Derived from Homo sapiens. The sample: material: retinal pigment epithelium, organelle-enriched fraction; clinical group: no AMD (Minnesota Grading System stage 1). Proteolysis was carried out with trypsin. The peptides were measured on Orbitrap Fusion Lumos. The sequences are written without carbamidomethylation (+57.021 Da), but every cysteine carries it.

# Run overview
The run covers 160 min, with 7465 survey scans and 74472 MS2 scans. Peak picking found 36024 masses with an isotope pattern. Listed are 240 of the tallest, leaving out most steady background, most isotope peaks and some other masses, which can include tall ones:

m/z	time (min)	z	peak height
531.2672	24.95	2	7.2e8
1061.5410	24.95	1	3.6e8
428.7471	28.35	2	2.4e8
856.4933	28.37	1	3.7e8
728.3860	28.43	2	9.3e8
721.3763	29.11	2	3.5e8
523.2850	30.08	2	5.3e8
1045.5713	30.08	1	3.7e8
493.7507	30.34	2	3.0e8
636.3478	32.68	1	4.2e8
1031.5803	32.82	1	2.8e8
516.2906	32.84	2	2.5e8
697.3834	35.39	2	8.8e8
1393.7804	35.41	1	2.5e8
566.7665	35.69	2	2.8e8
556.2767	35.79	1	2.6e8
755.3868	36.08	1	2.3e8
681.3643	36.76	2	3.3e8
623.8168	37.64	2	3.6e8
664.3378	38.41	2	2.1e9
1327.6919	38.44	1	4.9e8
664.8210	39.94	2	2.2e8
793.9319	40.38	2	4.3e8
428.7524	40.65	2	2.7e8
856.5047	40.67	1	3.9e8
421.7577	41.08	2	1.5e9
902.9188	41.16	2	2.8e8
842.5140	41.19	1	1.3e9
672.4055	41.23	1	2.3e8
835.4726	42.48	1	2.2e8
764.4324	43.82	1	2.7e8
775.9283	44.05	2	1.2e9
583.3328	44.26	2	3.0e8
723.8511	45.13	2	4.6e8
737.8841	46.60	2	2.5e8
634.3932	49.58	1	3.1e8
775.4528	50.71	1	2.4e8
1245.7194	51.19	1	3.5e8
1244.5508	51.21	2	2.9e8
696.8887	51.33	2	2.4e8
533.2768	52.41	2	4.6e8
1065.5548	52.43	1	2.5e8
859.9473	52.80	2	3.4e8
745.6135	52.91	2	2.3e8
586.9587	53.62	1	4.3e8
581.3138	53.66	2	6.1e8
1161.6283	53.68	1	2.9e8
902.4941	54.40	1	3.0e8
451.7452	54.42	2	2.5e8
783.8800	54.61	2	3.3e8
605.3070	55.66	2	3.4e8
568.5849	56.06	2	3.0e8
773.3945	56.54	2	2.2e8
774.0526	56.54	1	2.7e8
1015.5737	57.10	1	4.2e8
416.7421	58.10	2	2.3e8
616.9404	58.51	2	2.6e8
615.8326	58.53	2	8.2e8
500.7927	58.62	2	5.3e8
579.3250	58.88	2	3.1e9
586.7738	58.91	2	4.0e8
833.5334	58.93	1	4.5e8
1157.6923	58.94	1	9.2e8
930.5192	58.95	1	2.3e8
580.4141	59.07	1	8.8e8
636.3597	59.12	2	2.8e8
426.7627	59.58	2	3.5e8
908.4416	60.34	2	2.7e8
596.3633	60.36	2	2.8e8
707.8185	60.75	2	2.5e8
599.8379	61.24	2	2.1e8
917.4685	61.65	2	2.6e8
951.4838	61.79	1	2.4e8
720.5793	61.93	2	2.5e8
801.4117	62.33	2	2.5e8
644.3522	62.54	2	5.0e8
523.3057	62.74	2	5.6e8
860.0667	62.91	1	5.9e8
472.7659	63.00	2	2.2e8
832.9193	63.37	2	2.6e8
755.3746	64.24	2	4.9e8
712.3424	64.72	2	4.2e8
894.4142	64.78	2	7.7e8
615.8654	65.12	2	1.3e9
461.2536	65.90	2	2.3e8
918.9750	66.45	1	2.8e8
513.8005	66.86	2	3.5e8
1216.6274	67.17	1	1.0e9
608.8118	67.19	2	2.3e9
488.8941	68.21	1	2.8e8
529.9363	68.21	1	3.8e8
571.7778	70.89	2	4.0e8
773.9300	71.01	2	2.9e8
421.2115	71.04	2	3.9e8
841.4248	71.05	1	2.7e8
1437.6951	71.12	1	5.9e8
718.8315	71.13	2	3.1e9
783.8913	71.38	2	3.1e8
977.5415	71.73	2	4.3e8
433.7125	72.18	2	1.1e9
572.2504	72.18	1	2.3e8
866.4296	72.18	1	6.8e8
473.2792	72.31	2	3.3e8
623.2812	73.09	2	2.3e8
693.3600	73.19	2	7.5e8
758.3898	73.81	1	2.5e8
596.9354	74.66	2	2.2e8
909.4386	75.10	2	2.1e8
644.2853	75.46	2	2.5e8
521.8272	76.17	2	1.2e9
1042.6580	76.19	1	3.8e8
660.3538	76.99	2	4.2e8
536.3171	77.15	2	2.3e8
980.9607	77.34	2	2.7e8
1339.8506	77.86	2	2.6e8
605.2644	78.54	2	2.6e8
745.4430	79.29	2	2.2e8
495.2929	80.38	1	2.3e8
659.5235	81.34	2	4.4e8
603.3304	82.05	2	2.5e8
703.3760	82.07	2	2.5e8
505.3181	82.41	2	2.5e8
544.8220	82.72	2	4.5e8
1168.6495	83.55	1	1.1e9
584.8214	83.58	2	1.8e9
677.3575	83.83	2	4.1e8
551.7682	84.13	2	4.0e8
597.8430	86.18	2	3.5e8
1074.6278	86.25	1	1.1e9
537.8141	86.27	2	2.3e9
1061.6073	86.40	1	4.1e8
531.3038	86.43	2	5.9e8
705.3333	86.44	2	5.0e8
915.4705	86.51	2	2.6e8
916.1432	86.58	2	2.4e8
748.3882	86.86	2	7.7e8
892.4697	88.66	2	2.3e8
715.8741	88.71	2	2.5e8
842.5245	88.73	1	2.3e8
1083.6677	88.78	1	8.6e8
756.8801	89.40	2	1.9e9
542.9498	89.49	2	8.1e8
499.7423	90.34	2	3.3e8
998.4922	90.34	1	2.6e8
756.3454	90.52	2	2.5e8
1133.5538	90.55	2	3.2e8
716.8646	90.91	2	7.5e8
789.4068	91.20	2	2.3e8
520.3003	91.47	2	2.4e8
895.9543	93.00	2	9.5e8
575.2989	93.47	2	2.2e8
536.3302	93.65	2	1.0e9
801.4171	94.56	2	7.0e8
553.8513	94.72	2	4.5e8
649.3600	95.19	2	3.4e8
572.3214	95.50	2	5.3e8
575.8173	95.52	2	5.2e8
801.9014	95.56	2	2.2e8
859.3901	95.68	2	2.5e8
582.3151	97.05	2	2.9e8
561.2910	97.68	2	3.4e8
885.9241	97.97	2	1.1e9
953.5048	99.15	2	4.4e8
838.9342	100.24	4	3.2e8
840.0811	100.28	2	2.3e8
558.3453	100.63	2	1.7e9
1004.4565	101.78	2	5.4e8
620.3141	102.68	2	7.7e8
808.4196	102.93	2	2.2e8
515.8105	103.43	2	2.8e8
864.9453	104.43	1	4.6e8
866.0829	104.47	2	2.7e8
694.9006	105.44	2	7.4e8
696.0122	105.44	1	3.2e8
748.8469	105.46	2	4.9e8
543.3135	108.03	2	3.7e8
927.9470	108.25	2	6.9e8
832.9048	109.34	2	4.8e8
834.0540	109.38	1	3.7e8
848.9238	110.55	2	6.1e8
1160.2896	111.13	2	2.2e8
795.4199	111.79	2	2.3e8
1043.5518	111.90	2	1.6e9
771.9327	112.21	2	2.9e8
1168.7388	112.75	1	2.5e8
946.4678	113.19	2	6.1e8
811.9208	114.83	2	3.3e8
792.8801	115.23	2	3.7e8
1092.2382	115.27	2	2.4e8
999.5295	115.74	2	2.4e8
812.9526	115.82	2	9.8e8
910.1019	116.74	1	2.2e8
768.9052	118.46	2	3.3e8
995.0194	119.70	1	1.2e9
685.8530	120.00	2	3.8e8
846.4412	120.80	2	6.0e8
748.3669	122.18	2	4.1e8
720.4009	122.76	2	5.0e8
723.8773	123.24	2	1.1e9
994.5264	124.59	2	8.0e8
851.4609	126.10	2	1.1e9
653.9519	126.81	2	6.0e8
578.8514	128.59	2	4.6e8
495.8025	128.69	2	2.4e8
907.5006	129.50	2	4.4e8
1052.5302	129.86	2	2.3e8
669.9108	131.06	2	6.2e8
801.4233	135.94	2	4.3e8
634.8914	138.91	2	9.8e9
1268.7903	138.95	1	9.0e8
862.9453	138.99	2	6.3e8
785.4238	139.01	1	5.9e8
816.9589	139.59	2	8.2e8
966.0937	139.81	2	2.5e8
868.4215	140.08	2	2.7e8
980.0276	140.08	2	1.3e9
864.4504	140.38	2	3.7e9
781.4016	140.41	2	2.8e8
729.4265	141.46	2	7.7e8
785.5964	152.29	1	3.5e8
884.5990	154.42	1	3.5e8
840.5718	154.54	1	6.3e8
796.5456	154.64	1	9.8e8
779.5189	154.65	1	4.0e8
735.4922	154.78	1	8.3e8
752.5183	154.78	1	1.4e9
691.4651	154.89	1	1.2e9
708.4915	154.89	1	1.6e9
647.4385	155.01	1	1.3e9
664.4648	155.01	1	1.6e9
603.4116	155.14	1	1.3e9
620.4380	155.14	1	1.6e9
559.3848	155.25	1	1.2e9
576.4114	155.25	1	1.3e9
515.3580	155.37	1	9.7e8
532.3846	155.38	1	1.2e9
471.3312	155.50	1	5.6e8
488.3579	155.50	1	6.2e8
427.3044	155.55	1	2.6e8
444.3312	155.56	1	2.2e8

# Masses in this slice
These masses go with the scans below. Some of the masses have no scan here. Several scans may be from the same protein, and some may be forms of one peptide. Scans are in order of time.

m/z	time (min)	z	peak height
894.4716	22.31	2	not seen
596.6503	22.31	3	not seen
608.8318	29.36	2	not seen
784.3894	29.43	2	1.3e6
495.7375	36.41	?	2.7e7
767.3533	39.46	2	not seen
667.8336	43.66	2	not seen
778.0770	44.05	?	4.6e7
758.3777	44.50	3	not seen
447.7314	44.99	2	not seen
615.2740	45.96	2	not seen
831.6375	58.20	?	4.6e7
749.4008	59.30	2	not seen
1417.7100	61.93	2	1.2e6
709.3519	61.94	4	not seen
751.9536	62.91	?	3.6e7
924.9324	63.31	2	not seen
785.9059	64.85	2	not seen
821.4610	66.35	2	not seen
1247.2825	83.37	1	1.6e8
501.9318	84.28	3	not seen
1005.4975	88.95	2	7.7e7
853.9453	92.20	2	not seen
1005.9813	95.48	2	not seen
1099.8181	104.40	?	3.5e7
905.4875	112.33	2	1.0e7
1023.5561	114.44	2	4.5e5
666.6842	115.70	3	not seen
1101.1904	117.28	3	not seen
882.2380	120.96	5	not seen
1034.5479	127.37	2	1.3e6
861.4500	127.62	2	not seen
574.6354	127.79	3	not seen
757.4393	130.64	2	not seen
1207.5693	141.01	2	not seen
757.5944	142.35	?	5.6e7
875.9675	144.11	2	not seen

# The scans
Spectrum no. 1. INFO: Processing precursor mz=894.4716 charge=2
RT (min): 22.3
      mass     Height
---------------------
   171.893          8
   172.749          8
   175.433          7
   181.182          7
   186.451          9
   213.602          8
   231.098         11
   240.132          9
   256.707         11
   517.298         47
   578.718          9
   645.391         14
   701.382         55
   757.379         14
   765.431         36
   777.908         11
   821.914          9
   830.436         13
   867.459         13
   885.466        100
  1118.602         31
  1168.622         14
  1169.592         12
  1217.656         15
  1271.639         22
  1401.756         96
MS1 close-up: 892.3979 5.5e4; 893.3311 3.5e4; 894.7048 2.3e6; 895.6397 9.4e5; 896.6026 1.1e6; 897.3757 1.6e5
Candidates, best first:
1. EEKPSVSKEEKPSVSK | 99%
Peaks accounted for:
231.098 → a2
517.298 → y5
645.391 → y6
701.382 → y13 2+
757.379 → b7
765.431 → y14 2+
777.908 → b14 2+
867.459 → b8-H2O
885.466 → b8
1118.602 → y10
1271.639 → b11
1401.756 → y13

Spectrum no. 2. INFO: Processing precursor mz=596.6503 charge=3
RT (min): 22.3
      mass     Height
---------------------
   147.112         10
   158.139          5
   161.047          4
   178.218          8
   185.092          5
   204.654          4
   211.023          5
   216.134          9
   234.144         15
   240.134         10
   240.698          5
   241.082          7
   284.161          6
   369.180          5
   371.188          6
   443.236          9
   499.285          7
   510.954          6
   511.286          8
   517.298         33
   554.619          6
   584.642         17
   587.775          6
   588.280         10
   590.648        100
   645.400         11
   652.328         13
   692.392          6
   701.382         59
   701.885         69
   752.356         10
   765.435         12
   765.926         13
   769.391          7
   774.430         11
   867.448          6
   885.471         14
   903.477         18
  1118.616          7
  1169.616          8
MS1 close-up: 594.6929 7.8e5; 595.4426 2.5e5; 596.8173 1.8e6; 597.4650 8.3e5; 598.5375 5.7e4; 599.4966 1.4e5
Same neutral mass as scan 1, in a different charge state and at about the same time. Recurring here: that scan's b8, y5, y6, y10, y13 2+ and y14 2+.
Candidates, best first:
1. EEKPSVSKEEKPSVSK | 99%
Peaks accounted for:
147.112 → y1
185.092 → b3-H2O 2+
216.134 → y2-H2O
234.144 → y2
241.082 → b2-H2O
284.161 → int. PSV
369.180 → b3-H2O
443.236 → b8 2+
499.285 → y5-H2O
517.298 → y5
590.648 → p-H2O 3+
645.400 → y6
652.328 → b6-H2O
701.382 → y13 2+
701.885 → y13 2+ isotope
765.435 → y14 2+
769.391 → b14-NH3 2+
774.430 → y7
867.448 → b8-H2O
885.471 → b8
903.477 → y8
1118.616 → y10

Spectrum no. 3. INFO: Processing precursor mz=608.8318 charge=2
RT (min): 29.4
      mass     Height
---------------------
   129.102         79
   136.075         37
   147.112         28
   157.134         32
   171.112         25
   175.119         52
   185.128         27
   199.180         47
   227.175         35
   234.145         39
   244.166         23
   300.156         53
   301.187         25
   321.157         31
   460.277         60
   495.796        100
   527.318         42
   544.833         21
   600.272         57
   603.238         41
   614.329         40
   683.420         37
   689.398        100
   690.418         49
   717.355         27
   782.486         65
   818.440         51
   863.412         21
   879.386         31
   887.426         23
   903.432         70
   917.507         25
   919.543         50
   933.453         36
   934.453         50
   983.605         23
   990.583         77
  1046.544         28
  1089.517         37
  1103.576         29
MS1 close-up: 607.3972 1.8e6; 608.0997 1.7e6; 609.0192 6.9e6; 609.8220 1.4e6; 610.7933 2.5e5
Candidates, best first:
1. LGEVEPYKGPK | 99%
Peaks accounted for:
129.102 → y1-H2O
136.075 → Imm-Y
147.112 → y1
171.112 → b2
244.166 → y2
300.156 → b3
301.187 → y3
689.398 → y6
818.440 → y7
917.507 → y8
1046.544 → y9
1103.576 → y10
Probable co-eluting peptide: LLAHVRPPVSK (2+), giving b2 227.175, y2 234.145, y5 527.318, y6 683.420, y7 782.486, y8 919.543, y9 990.583

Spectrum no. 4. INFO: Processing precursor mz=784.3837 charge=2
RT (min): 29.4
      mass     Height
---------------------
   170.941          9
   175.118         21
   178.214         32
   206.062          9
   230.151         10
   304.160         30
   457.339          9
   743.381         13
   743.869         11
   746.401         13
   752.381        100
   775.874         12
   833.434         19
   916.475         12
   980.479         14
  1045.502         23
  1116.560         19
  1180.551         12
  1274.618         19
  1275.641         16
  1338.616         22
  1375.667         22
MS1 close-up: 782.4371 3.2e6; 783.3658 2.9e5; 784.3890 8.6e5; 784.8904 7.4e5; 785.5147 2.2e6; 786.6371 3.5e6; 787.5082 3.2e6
Candidates, best first:
1. KTGTAEM(+15.99)SSILEER | 99%
Peaks accounted for:
175.118 → y1
230.151 → b2
304.160 → y2
746.401 → y6
752.381 → p-CH4SO 2+
775.874 → p-NH3 2+
833.434 → y7
916.475 → y8-CH4SO
1180.551 → y10
1274.618 → y12-CH4SO
1338.616 → y12
1375.667 → y13-CH4SO

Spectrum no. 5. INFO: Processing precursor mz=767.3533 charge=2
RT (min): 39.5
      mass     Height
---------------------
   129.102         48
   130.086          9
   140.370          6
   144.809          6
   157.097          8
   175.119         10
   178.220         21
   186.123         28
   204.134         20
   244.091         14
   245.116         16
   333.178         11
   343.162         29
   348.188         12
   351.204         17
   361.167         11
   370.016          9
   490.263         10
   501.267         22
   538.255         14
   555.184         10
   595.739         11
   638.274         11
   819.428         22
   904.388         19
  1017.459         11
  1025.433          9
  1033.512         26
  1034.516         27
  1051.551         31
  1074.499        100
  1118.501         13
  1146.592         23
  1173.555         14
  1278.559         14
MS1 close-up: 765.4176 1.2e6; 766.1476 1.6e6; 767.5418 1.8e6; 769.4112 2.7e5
Candidates, best first:
1. GVVCTLHEGDDFGK | 99%
Peaks accounted for:
129.102 → a2
130.086 → y1-NH3
157.097 → b2
186.123 → y2-H2O
204.134 → y2
351.204 → y3
638.274 → y6
904.388 → y8
1017.459 → y9
1118.501 → y10
1278.559 → y11

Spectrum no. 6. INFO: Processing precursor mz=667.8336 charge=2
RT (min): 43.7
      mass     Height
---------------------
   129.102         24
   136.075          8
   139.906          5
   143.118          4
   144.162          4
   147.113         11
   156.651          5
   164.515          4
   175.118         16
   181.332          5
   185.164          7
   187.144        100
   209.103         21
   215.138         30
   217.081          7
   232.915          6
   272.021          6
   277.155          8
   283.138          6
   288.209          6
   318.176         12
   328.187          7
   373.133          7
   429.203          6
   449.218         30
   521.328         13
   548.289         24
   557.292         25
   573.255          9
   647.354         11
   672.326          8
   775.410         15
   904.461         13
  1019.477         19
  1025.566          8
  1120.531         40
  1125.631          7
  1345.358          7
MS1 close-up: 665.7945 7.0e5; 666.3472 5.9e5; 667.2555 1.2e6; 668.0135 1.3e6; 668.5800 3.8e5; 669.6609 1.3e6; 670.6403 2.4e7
Candidates, best first:
1. TLTDEQVVMGNK | 99%
Peaks accounted for:
129.102 → y1-H2O
147.113 → y1
187.144 → a2
215.138 → b2
217.081 → int. TD
318.176 → y3
373.133 → int. DEQ
449.218 → y4
548.289 → y5
647.354 → y6
775.410 → y7
904.461 → y8
1019.477 → y9
1120.531 → y10

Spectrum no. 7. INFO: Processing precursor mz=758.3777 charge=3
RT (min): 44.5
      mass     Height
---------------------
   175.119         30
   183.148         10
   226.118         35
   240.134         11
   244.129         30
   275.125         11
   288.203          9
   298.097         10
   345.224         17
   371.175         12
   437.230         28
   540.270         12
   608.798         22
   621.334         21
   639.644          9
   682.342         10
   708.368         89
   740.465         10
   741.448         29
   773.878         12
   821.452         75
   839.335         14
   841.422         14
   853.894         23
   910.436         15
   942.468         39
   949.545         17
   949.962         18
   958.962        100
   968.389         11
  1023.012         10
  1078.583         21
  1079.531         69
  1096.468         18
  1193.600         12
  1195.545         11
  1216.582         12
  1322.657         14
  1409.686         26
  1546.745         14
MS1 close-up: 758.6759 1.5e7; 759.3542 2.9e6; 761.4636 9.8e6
Candidates, best first:
1. IDKPLCHSEDEKLSFEAVR | 99%
Peaks accounted for:
175.119 → y1
244.129 → int. DK
298.097 → int. CH
345.224 → y3
371.175 → int. PLC
621.334 → y5
639.644 → y16 3+
682.342 → y17 3+
708.368 → y6
773.878 → y13 2+
821.452 → y7
853.894 → y14 2+
910.436 → y15 2+
949.545 → y8
949.962 → y16-H2O 2+
958.962 → y16 2+
1023.012 → y17 2+
1078.583 → y9
1195.545 → b10
1322.657 → y11
1409.686 → y12
1546.745 → y13

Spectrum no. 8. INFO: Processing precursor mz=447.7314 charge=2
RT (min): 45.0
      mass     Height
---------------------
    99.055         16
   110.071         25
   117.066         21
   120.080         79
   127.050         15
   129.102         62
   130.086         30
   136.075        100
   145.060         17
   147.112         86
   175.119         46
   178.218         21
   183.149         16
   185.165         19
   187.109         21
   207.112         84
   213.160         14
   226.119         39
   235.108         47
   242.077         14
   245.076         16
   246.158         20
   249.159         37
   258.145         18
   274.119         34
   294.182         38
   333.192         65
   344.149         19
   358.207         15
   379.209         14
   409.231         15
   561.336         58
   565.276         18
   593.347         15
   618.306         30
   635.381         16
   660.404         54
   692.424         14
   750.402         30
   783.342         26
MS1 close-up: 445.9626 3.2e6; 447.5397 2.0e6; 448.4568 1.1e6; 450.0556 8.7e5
Candidates, best first:
1. GSDEVLFK | 99%
Peaks accounted for:
117.066 → a2
120.080 → Imm-F
127.050 → b2-H2O
129.102 → y1-H2O
130.086 → y1-NH3
145.060 → b2
147.112 → y1
242.077 → b3-H2O
294.182 → y2
635.381 → y5
750.402 → y6

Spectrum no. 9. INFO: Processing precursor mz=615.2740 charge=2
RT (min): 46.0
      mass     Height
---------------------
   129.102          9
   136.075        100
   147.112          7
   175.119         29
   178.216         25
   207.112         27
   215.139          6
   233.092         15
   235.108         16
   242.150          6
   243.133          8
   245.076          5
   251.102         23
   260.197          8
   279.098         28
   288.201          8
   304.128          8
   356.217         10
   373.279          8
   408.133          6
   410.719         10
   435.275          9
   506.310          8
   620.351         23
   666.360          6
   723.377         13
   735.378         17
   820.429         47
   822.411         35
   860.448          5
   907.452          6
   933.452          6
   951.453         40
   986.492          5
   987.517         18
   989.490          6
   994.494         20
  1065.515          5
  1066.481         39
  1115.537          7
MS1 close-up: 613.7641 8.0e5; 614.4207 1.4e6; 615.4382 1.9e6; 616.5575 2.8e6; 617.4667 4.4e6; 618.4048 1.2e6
Candidates, best first:
1. YDESDNAFIR | 99%
Peaks accounted for:
136.075 → Imm-Y
175.119 → y1
245.076 → int. DE
251.102 → a2
279.098 → b2
288.201 → y2
435.275 → y3
506.310 → y4
620.351 → y5
735.378 → y6
822.411 → y7
951.453 → y8
1066.481 → y9

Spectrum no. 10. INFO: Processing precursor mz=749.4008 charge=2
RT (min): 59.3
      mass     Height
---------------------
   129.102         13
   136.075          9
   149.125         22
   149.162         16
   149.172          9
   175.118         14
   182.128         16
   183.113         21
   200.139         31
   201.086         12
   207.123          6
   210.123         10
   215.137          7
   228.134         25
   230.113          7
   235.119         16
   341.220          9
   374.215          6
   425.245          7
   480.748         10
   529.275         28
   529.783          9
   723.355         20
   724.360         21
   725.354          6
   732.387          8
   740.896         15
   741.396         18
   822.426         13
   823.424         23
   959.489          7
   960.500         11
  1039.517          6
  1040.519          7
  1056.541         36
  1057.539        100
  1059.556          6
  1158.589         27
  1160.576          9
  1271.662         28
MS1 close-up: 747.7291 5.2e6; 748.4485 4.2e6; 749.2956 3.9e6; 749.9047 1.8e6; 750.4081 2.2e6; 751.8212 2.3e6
Candidates, best first:
1. QVLTPHVYWAQR | 99%
Peaks accounted for:
136.075 → Imm-Y
175.118 → y1
200.139 → a2
210.123 → b2-H2O
228.134 → b2
341.220 → b3
374.215 → y3
425.245 → b4-NH3
723.355 → y5
740.896 → p-NH3 2+
741.396 → p-NH3 2+ isotope
822.426 → y6
959.489 → y7
1039.517 → y8-NH3
1040.519 → y8-NH3 isotope
1056.541 → y8

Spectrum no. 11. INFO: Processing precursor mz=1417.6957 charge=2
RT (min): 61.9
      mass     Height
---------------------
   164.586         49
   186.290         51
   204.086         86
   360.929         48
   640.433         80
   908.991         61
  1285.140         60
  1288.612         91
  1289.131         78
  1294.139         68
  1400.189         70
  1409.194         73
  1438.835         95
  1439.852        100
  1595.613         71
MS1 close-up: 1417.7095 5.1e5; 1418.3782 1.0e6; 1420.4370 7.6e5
Candidates, best first:
1. TFPACDGSHNKHNELTGDNVGPLILK | 60%
Peaks accounted for:
640.433 → y6
1285.140 → y24-NH3 2+
1409.194 → p-NH3 2+

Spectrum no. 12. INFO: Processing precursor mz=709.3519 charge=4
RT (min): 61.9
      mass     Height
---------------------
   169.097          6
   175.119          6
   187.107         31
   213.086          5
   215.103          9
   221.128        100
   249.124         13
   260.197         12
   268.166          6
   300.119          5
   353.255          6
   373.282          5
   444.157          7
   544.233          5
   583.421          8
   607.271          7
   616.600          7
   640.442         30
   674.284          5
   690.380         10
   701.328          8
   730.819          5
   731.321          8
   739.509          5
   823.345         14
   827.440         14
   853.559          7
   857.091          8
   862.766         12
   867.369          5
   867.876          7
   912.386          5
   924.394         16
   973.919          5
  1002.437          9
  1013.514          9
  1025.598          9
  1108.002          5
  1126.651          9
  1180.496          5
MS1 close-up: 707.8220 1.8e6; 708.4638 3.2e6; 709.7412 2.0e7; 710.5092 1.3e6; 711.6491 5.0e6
Candidates, best first:
1. TFPACDGSHNKHNELTGDNVGPLILK | 90%
Peaks accounted for:
169.097 → int. PA
221.128 → a2
249.124 → b2
260.197 → y2
268.166 → int. GPL
373.282 → y3
444.157 → int. PACD
583.421 → y5
640.442 → y6
739.509 → y7
853.559 → y8
862.766 → y24 3+
1025.598 → y10
1126.651 → y11

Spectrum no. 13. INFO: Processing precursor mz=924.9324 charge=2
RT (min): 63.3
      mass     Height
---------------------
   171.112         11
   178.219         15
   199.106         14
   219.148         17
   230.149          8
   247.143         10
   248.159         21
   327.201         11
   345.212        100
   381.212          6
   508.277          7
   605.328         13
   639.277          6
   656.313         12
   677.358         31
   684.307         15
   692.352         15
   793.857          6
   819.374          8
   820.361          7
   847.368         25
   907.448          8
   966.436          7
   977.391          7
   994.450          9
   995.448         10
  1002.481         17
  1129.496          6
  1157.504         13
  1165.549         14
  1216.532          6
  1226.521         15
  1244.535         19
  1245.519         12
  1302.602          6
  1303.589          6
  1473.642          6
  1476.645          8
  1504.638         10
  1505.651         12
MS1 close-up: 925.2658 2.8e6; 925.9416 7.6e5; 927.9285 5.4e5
Candidates, best first:
1. VFEGNHYFYSPYPTK | 99%
Peaks accounted for:
171.112 → int. PT-CO
199.106 → int. PT
219.148 → a2
230.149 → y2-H2O
247.143 → b2
248.159 → y2
327.201 → y3-H2O
345.212 → y3
508.277 → y4
605.328 → y5
656.313 → a6
684.307 → b6
692.352 → y6
819.374 → a7
847.368 → b7
966.436 → a8
994.450 → b8
995.448 → b8 isotope
1002.481 → y8
1157.504 → b9
1165.549 → y9
1216.532 → a10
1226.521 → b10-H2O
1244.535 → b10
1302.602 → y10
1476.645 → a12
1504.638 → b12
1505.651 → b12 isotope

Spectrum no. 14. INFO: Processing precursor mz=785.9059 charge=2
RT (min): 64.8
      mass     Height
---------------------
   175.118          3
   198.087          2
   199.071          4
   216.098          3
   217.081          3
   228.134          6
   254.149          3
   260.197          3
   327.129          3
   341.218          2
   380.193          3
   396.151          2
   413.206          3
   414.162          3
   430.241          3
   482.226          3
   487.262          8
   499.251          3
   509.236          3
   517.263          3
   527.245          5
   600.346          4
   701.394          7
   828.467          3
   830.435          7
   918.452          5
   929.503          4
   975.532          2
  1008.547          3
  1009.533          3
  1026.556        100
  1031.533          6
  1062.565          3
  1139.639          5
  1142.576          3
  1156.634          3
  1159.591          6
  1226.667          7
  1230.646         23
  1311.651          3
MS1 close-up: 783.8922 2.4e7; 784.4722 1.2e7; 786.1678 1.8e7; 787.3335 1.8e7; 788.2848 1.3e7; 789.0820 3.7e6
Candidates, best first:
1. AGSESLPVETLGPASR | 99%
Peaks accounted for:
175.118 → y1
198.087 → b3-H2O
199.071 → int. SE-H2O
216.098 → b3
217.081 → int. SE
327.129 → b4-H2O
414.162 → b5-H2O
430.241 → y4
487.262 → y5
527.245 → b6-H2O
600.346 → y6
701.394 → y7
830.435 → y8
929.503 → y9
1008.547 → y10-H2O
1009.533 → y10-NH3
1026.556 → y10
1139.639 → y11
1226.667 → y12

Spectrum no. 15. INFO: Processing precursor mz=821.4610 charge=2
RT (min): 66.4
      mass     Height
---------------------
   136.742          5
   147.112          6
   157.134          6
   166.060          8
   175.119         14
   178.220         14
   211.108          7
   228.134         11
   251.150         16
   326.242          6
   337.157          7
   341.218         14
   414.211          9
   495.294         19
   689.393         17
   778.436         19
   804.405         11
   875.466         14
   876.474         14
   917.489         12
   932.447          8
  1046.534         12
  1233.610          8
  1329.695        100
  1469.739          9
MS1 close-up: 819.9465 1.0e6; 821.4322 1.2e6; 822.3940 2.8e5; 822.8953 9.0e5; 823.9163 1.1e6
Candidates, best first:
1. AIKPSVEATLESIQR | 90%
Peaks accounted for:
157.134 → a2
175.119 → y1
778.436 → b8-H2O
917.489 → y8
1046.534 → y9
1329.695 → y12

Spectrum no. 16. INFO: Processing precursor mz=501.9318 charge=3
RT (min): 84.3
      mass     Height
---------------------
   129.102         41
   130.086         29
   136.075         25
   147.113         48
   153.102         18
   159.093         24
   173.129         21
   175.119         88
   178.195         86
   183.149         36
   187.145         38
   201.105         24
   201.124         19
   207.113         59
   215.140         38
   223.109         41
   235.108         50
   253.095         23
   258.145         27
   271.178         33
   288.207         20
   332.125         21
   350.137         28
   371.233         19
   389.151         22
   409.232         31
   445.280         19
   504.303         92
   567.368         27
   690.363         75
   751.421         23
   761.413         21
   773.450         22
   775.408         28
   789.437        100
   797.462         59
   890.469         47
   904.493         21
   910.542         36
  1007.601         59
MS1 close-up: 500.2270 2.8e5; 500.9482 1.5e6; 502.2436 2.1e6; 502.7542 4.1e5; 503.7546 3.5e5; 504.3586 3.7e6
Candidates, best first:
1. FSDFPLTEHGLIK | 99%
Peaks accounted for:
129.102 → y1-H2O
130.086 → y1-NH3
147.113 → y1
187.145 → y3 2+
207.113 → a2
235.108 → b2
332.125 → b3-H2O
350.137 → b3
504.303 → y9 2+
567.368 → y5
797.462 → y7
910.542 → y8
1007.601 → y9

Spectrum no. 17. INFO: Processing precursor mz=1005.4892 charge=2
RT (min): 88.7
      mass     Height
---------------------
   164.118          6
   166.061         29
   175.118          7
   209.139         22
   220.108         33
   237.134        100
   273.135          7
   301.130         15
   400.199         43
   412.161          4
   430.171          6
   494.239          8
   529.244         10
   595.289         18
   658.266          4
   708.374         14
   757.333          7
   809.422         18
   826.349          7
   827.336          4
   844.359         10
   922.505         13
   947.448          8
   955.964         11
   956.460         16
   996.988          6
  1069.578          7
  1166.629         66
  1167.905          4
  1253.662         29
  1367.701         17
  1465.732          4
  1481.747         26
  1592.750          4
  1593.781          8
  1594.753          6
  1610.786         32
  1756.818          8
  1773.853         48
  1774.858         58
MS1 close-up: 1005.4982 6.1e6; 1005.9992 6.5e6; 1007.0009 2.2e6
Candidates, best first:
1. VHYENNSPFLTITSMTR | 99%
Peaks accounted for:
175.118 → y1
209.139 → a2
237.134 → b2
273.135 → int. HY-CO
301.130 → int. HY
400.199 → b3
412.161 → int. HYE-H2O
430.171 → int. HYE
494.239 → y4
529.244 → b4
595.289 → y5
708.374 → y6
757.333 → b6
809.422 → y7
826.349 → b7-H2O
827.336 → b7-NH3
844.359 → b7
922.505 → y8
947.448 → y16-NH3 2+
955.964 → y16 2+
956.460 → y16 2+ isotope
996.988 → p-NH3 2+
1069.578 → y9
1166.629 → y10
1253.662 → y11
1367.701 → y12
1481.747 → y13
1593.781 → y14-NH3
1610.786 → y14
1756.818 → y15-NH3
1773.853 → y15
1774.858 → y15 isotope

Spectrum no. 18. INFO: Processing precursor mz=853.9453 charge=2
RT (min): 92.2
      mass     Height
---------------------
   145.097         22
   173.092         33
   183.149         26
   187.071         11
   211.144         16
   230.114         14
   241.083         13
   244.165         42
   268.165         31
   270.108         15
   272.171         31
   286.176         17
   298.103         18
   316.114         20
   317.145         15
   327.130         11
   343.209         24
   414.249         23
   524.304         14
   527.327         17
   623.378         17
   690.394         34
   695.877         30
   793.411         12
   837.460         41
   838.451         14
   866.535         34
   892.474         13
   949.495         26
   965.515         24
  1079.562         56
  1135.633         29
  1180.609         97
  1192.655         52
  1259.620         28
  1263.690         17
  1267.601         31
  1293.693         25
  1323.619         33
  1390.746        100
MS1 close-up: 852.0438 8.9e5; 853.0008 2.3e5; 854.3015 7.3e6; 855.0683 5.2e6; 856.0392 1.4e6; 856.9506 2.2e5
Candidates, best first:
1. TAGSPLTNQFYLAAPR | 99%
Peaks accounted for:
145.097 → a2
173.092 → b2
183.149 → int. PL-CO
211.144 → int. PL
230.114 → b3
272.171 → y2
317.145 → b4
343.209 → y3
414.249 → y4
527.327 → y5
690.394 → y6
695.877 → y12 2+
837.460 → y7
965.515 → y8
1079.562 → y9
1180.609 → y10
1293.693 → y11
1390.746 → y12

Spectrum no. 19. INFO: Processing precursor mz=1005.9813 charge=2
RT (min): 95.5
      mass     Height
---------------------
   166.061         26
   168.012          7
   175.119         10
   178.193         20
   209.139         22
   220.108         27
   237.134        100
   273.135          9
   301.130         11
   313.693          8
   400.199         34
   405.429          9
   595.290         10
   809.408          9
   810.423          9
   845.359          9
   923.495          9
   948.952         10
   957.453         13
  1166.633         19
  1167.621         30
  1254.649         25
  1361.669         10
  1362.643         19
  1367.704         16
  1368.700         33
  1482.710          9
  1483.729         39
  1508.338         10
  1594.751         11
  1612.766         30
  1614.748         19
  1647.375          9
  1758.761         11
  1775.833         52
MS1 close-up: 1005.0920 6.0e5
Against scan 17, this peptide measures about 0.98 Da heavier. Recurring here: that scan's b2, b3, y1, y5, y7, y10 and y12. Shifted by that mass: scan 17's b7 to 845.359, y13 to 1482.710.
Candidates, best first:
1. VHYEN(+0.98)NSPFLTITSMTR | 60%
2. VHYENN(+0.98)SPFLTITSMTR | 10%
Too few site-determining ions to place the modification firmly.
Fragments explained for the first candidate:
175.119 → y1
209.139 → a2
237.134 → b2
400.199 → b3
595.290 → y5
809.408 → y7
845.359 → b7
1166.633 → y10
1367.704 → y12
1482.710 → y13
1594.751 → y14-NH3

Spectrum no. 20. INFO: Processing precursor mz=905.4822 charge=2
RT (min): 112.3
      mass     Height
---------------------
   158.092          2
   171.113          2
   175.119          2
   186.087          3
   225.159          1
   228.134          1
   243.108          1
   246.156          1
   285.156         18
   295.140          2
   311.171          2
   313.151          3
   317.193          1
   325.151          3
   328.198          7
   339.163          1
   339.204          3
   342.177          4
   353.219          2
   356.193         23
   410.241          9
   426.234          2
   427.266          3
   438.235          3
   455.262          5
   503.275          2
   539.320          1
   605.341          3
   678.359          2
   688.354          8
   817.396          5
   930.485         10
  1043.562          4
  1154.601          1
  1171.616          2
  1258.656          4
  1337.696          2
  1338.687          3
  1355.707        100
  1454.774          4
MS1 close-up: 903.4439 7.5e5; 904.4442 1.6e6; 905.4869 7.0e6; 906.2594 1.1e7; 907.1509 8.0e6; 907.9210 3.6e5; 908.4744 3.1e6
Candidates, best first:
1. GLNAVPSQILEGQWAAR | 99%
Peaks accounted for:
158.092 → y1-NH3
171.113 → b2
175.119 → y1
186.087 → int. NA
228.134 → int. LN
246.156 → y2
285.156 → b3
295.140 → int. PSQ-H2O
313.151 → int. PSQ
317.193 → y3
328.198 → a4
339.163 → b4-NH3
356.193 → b4
426.234 → int. PSQI
427.266 → a5
438.235 → b5-NH3
455.262 → b5
503.275 → y4
539.320 → int. PSQIL
678.359 → y12 2+
688.354 → y6
817.396 → y7
930.485 → y8
1043.562 → y9
1154.601 → y10-NH3
1171.616 → y10
1258.656 → y11
1337.696 → y12-H2O
1338.687 → y12-NH3
1355.707 → y12
1454.774 → y13

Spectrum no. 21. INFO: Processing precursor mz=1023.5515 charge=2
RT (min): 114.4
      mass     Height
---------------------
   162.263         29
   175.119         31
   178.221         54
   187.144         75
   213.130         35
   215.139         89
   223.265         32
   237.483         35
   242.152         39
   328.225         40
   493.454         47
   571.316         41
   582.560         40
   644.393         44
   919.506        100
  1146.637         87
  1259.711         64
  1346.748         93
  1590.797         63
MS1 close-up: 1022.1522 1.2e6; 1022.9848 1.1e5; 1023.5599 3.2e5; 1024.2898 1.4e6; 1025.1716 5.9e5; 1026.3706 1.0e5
Candidates, best first:
1. TLLQDESLNIFQNLNKR | 99%
Peaks accounted for:
175.119 → y1
187.144 → a2
215.139 → b2
242.152 → int. LQ
328.225 → b3
571.316 → b5
644.393 → y5
919.506 → y7
1146.637 → y9
1259.711 → y10
1346.748 → y11
1590.797 → y13

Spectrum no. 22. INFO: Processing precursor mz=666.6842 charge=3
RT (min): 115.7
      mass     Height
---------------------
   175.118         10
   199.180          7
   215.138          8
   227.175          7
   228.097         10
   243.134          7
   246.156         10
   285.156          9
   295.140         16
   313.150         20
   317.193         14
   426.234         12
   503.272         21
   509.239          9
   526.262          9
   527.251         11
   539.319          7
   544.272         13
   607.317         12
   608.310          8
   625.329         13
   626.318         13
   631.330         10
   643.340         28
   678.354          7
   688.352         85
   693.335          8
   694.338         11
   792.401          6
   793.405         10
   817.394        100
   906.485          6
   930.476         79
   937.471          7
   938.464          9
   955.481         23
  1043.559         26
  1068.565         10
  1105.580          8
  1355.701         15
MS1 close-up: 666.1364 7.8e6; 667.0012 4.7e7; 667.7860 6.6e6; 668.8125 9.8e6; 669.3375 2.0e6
Relative to scan 20, the neutral mass is about 188.08 Da heavier. Shared peaks include scan 20's y3, y4, y6, y7, y8, y9, y12 and y12 2+. Shifted by that mass: that scan's b4 to 544.272 (b6 here), b5 to 643.340 (b7 here).
Candidates, best first:
1. STGLNAVPSQILEGQWAAR | 99%
Peaks accounted for:
175.118 → y1
199.180 → int. IL-CO
215.138 → int. LE-CO
227.175 → int. IL
228.097 → b3-H2O
243.134 → int. LE
246.156 → y2
285.156 → int. GLN
295.140 → int. PSQ-H2O
313.150 → int. PSQ
317.193 → y3
426.234 → int. PSQI
503.272 → y4
526.262 → b6-H2O
539.319 → int. PSQIL
544.272 → b6
625.329 → b7-H2O
626.318 → b7-NH3
631.330 → y5
643.340 → b7
678.354 → y12 2+
688.352 → y6
817.394 → y7
930.476 → y8
937.471 → b10-H2O
938.464 → b10-NH3
955.481 → b10
1043.559 → y9
1068.565 → b11
1355.701 → y12

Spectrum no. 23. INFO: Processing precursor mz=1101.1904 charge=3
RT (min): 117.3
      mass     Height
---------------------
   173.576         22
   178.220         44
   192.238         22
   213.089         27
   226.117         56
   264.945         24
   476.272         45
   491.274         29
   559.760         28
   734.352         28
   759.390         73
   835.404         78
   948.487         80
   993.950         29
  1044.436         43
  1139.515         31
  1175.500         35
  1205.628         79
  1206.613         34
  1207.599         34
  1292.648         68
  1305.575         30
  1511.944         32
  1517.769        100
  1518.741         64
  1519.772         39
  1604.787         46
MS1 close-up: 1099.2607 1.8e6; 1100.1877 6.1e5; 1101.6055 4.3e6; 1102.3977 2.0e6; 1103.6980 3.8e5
Candidates, best first:
1. ELAGTM(+15.99)DGEGTLFQTESPQSGSILTEETEVK as its M+1 isotope | 90%
Peaks accounted for:
226.117 → int. PQ
476.272 → y4
734.352 → y6
759.390 → y14 2+
835.404 → y7
948.487 → y8
1205.628 → y11
1292.648 → y12
1517.769 → y14
1604.787 → y15

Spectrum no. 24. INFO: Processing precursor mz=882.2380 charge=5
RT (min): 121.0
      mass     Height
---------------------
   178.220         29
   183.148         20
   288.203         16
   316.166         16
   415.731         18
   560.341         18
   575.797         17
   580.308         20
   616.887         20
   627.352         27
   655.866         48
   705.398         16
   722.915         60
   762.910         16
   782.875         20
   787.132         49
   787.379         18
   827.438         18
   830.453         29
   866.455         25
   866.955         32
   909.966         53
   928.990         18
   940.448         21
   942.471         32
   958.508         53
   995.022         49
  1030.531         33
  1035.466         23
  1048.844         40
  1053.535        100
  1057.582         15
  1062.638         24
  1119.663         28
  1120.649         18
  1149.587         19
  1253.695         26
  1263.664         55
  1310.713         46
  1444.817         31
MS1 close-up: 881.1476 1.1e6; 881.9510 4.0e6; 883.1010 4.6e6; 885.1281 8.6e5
Candidates, best first: no confident match

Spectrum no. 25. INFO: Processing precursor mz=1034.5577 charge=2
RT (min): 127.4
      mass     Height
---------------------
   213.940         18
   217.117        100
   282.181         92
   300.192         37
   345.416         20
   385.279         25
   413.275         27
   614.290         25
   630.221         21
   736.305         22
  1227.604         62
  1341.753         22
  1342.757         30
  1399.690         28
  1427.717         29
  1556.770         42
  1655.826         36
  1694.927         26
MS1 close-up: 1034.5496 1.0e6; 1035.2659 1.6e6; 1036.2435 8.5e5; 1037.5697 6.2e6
Candidates, best first:
1. ISVIVETVYTHVLHPYPT | 90%
Peaks accounted for:
217.117 → y2
282.181 → b3-H2O
300.192 → b3
385.279 → a4
413.275 → b4
614.290 → y5
1227.604 → y10
1341.753 → b12
1342.757 → b12 isotope
1427.717 → y12
1556.770 → y13
1655.826 → y14

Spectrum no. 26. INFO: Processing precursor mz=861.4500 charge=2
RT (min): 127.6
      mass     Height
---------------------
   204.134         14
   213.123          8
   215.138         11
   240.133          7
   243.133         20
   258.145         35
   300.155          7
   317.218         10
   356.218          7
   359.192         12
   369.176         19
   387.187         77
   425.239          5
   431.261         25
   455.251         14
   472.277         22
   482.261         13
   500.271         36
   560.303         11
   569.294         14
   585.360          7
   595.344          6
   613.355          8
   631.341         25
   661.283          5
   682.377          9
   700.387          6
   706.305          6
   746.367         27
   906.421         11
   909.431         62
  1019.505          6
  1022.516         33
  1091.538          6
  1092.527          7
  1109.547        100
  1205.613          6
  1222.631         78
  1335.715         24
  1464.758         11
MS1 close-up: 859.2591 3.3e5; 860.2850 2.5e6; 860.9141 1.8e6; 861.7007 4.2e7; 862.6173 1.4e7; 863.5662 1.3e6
Candidates, best first:
1. SGIEILSLYDAENLGK | 99%
Peaks accounted for:
204.134 → y2
215.138 → int. IE-CO
240.133 → b3-H2O
243.133 → int. IE
258.145 → b3
300.155 → int. GIE
317.218 → y3
356.218 → int. IEI
359.192 → a4
369.176 → b4-H2O
387.187 → b4
431.261 → y4
472.277 → a5
482.261 → b5-H2O
500.271 → b5
560.303 → y5
585.360 → a6
595.344 → b6-H2O
613.355 → b6
631.341 → y6
682.377 → b7-H2O
700.387 → b7
746.367 → y7
909.431 → y8
1022.516 → y9
1091.538 → y10-H2O
1092.527 → y10-NH3
1109.547 → y10
1205.613 → y11-NH3
1222.631 → y11
1335.715 → y12
1464.758 → y13

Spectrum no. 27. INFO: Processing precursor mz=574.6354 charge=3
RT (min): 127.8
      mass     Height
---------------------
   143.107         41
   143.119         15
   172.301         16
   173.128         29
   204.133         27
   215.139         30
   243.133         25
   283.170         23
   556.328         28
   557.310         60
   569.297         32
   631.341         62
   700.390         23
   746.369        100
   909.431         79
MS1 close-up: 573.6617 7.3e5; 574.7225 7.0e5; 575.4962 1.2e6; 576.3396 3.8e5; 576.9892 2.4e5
The same neutral mass as scan 26, at another charge and at about the same time. The peaks in common include that scan's b7, y2, y6, y7 and y8.
Candidates, best first:
1. SGIEILSLYDAENLGK | 90%
Peaks accounted for:
204.133 → y2
215.139 → int. IE-CO
243.133 → int. IE
631.341 → y6
700.390 → b7
746.369 → y7
909.431 → y8

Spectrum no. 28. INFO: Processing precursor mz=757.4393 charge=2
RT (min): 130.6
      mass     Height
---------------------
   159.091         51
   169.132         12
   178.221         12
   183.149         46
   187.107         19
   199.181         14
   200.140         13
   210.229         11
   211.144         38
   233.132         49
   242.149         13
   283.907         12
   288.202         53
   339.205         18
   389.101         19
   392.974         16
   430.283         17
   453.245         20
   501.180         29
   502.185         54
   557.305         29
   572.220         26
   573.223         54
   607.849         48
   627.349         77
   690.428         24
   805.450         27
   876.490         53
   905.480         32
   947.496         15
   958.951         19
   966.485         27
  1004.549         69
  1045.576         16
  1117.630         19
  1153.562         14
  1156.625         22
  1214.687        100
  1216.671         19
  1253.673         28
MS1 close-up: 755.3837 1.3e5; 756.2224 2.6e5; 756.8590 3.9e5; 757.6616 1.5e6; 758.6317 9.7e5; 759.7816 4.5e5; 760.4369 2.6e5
Candidates, best first:
1. VSIPLQADFIGVVR | 99%
Peaks accounted for:
187.107 → b2
339.205 → int. PLQ
607.849 → y11 2+
690.428 → y6
805.450 → y7
876.490 → y8
1004.549 → y9
1117.630 → y10
1214.687 → y11

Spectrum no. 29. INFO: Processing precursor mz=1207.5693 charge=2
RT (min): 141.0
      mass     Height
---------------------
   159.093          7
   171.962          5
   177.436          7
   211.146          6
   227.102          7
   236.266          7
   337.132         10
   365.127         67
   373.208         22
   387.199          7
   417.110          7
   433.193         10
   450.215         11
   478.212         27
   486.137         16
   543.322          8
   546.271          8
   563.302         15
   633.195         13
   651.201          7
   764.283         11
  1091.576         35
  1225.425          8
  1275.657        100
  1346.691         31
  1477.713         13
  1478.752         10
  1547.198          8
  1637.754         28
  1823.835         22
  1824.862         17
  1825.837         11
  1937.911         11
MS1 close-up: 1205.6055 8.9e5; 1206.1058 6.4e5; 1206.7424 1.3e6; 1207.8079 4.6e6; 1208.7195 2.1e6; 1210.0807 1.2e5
Candidates, best first:
1. CGFLLWCMAPSPSNGAELLYK | 90%
Peaks accounted for:
159.093 → Imm-W
337.132 → a3
365.127 → b3
450.215 → a4
478.212 → b4
1091.576 → y10
1275.657 → y12
1346.691 → y13
1477.713 → y14
1637.754 → y15
1823.835 → y16

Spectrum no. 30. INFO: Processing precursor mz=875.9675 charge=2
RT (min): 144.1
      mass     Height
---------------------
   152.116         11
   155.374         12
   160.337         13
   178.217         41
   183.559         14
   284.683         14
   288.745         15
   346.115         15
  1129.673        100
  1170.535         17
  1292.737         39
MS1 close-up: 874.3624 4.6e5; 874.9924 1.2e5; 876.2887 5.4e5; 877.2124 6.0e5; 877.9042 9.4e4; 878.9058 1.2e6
Candidates, best first:
1. ACNIYPLSFLLNLGR | 60%
Peaks accounted for:
346.115 → b3
1129.673 → y10
1292.737 → y11

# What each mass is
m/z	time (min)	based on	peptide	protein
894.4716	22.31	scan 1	EEKPSVSKEEKPSVSK	EPB41L2
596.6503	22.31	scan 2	EEKPSVSKEEKPSVSK	EPB41L2
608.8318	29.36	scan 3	LGEVEPYKGPK	PDE6C
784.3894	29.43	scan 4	KTGTAEM(+15.99)SSILEER	ATP5F1A
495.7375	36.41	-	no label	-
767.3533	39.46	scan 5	GVVCTLHEGDDFGK	RAPGEF4
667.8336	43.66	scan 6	TLTDEQVVMGNK	VPS8
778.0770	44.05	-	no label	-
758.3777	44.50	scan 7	IDKPLCHSEDEKLSFEAVR	STIM1
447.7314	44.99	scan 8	GSDEVLFK	RAPGEF4
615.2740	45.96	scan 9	YDESDNAFIR	TIMM44
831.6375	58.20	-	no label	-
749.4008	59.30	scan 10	QVLTPHVYWAQR	HACD3
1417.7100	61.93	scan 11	TFPACDGSHNKHNELTGDNVGPLILK (uncertain)	CISD2, if the peptide is right
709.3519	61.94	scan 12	TFPACDGSHNKHNELTGDNVGPLILK	CISD2
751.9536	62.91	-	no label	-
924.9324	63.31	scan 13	VFEGNHYFYSPYPTK	RPN1
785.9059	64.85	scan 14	AGSESLPVETLGPASR	PBXIP1
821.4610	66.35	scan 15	AIKPSVEATLESIQR	FAM13A
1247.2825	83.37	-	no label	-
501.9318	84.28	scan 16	FSDFPLTEHGLIK	PDE6C
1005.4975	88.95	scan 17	VHYENNSPFLTITSMTR	RPN1
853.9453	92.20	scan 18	TAGSPLTNQFYLAAPR	RETSAT
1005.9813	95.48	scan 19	VHYEN(+0.98)NSPFLTITSMTR (uncertain)	RPN1, if the peptide is right
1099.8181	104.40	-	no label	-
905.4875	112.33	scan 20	GLNAVPSQILEGQWAAR	ITGAV
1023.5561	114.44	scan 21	TLLQDESLNIFQNLNKR	PDE6C
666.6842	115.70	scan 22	STGLNAVPSQILEGQWAAR	ITGAV
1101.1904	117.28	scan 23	ELAGTM(+15.99)DGEGTLFQTESPQSGSILTEETEVK as its M+1 isotope	PBXIP1
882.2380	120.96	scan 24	no label	-
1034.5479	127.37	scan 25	ISVIVETVYTHVLHPYPT	RPN1
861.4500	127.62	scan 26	SGIEILSLYDAENLGK	ACSL5
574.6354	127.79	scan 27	SGIEILSLYDAENLGK	ACSL5
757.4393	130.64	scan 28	VSIPLQADFIGVVR	ITGAV
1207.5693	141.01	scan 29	CGFLLWCMAPSPSNGAELLYK	REEP5
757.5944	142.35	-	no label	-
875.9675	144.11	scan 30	ACNIYPLSFLLNLGR (uncertain)	SLC9A9, if the peptide is right

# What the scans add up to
- Scans 3, 16 and 21: 3 peptides of Cone cGMP-specific 3',5'-cyclic phosphodiesterase subunit alpha' (PDE6C, P51160). These scans cover residues 298-308, 511-523 and 640-656 of its 858 residues.
- Scans 5 and 8: 2 peptides of Rap guanine nucleotide exchange factor 4 (RAPGEF4, Q8WZA2). These scans cover residues 410-423 and 666-673 of its 1011 residues.
- Scans 13, 17 and 25: 3 peptides of Dolichyl-diphosphooligosaccharide--protein glycosyltransferase subunit 1 (RPN1, P04843). These scans cover residues 127-144, 155-169 and 216-232 of its 607 residues. Scan 19 may belong here too.
- Scans 14 and 23: 2 peptides of Pre-B-cell leukemia transcription factor-interacting protein 1 (PBXIP1, Q96AQ6). These scans cover residues 14-29 and 51-81 of its 731 residues.
- Scans 20, 22 and 28: 3 peptides of Integrin alpha-V (ITGAV, P06756). These scans cover residues 410-428 and 675-688 of its 1048 residues.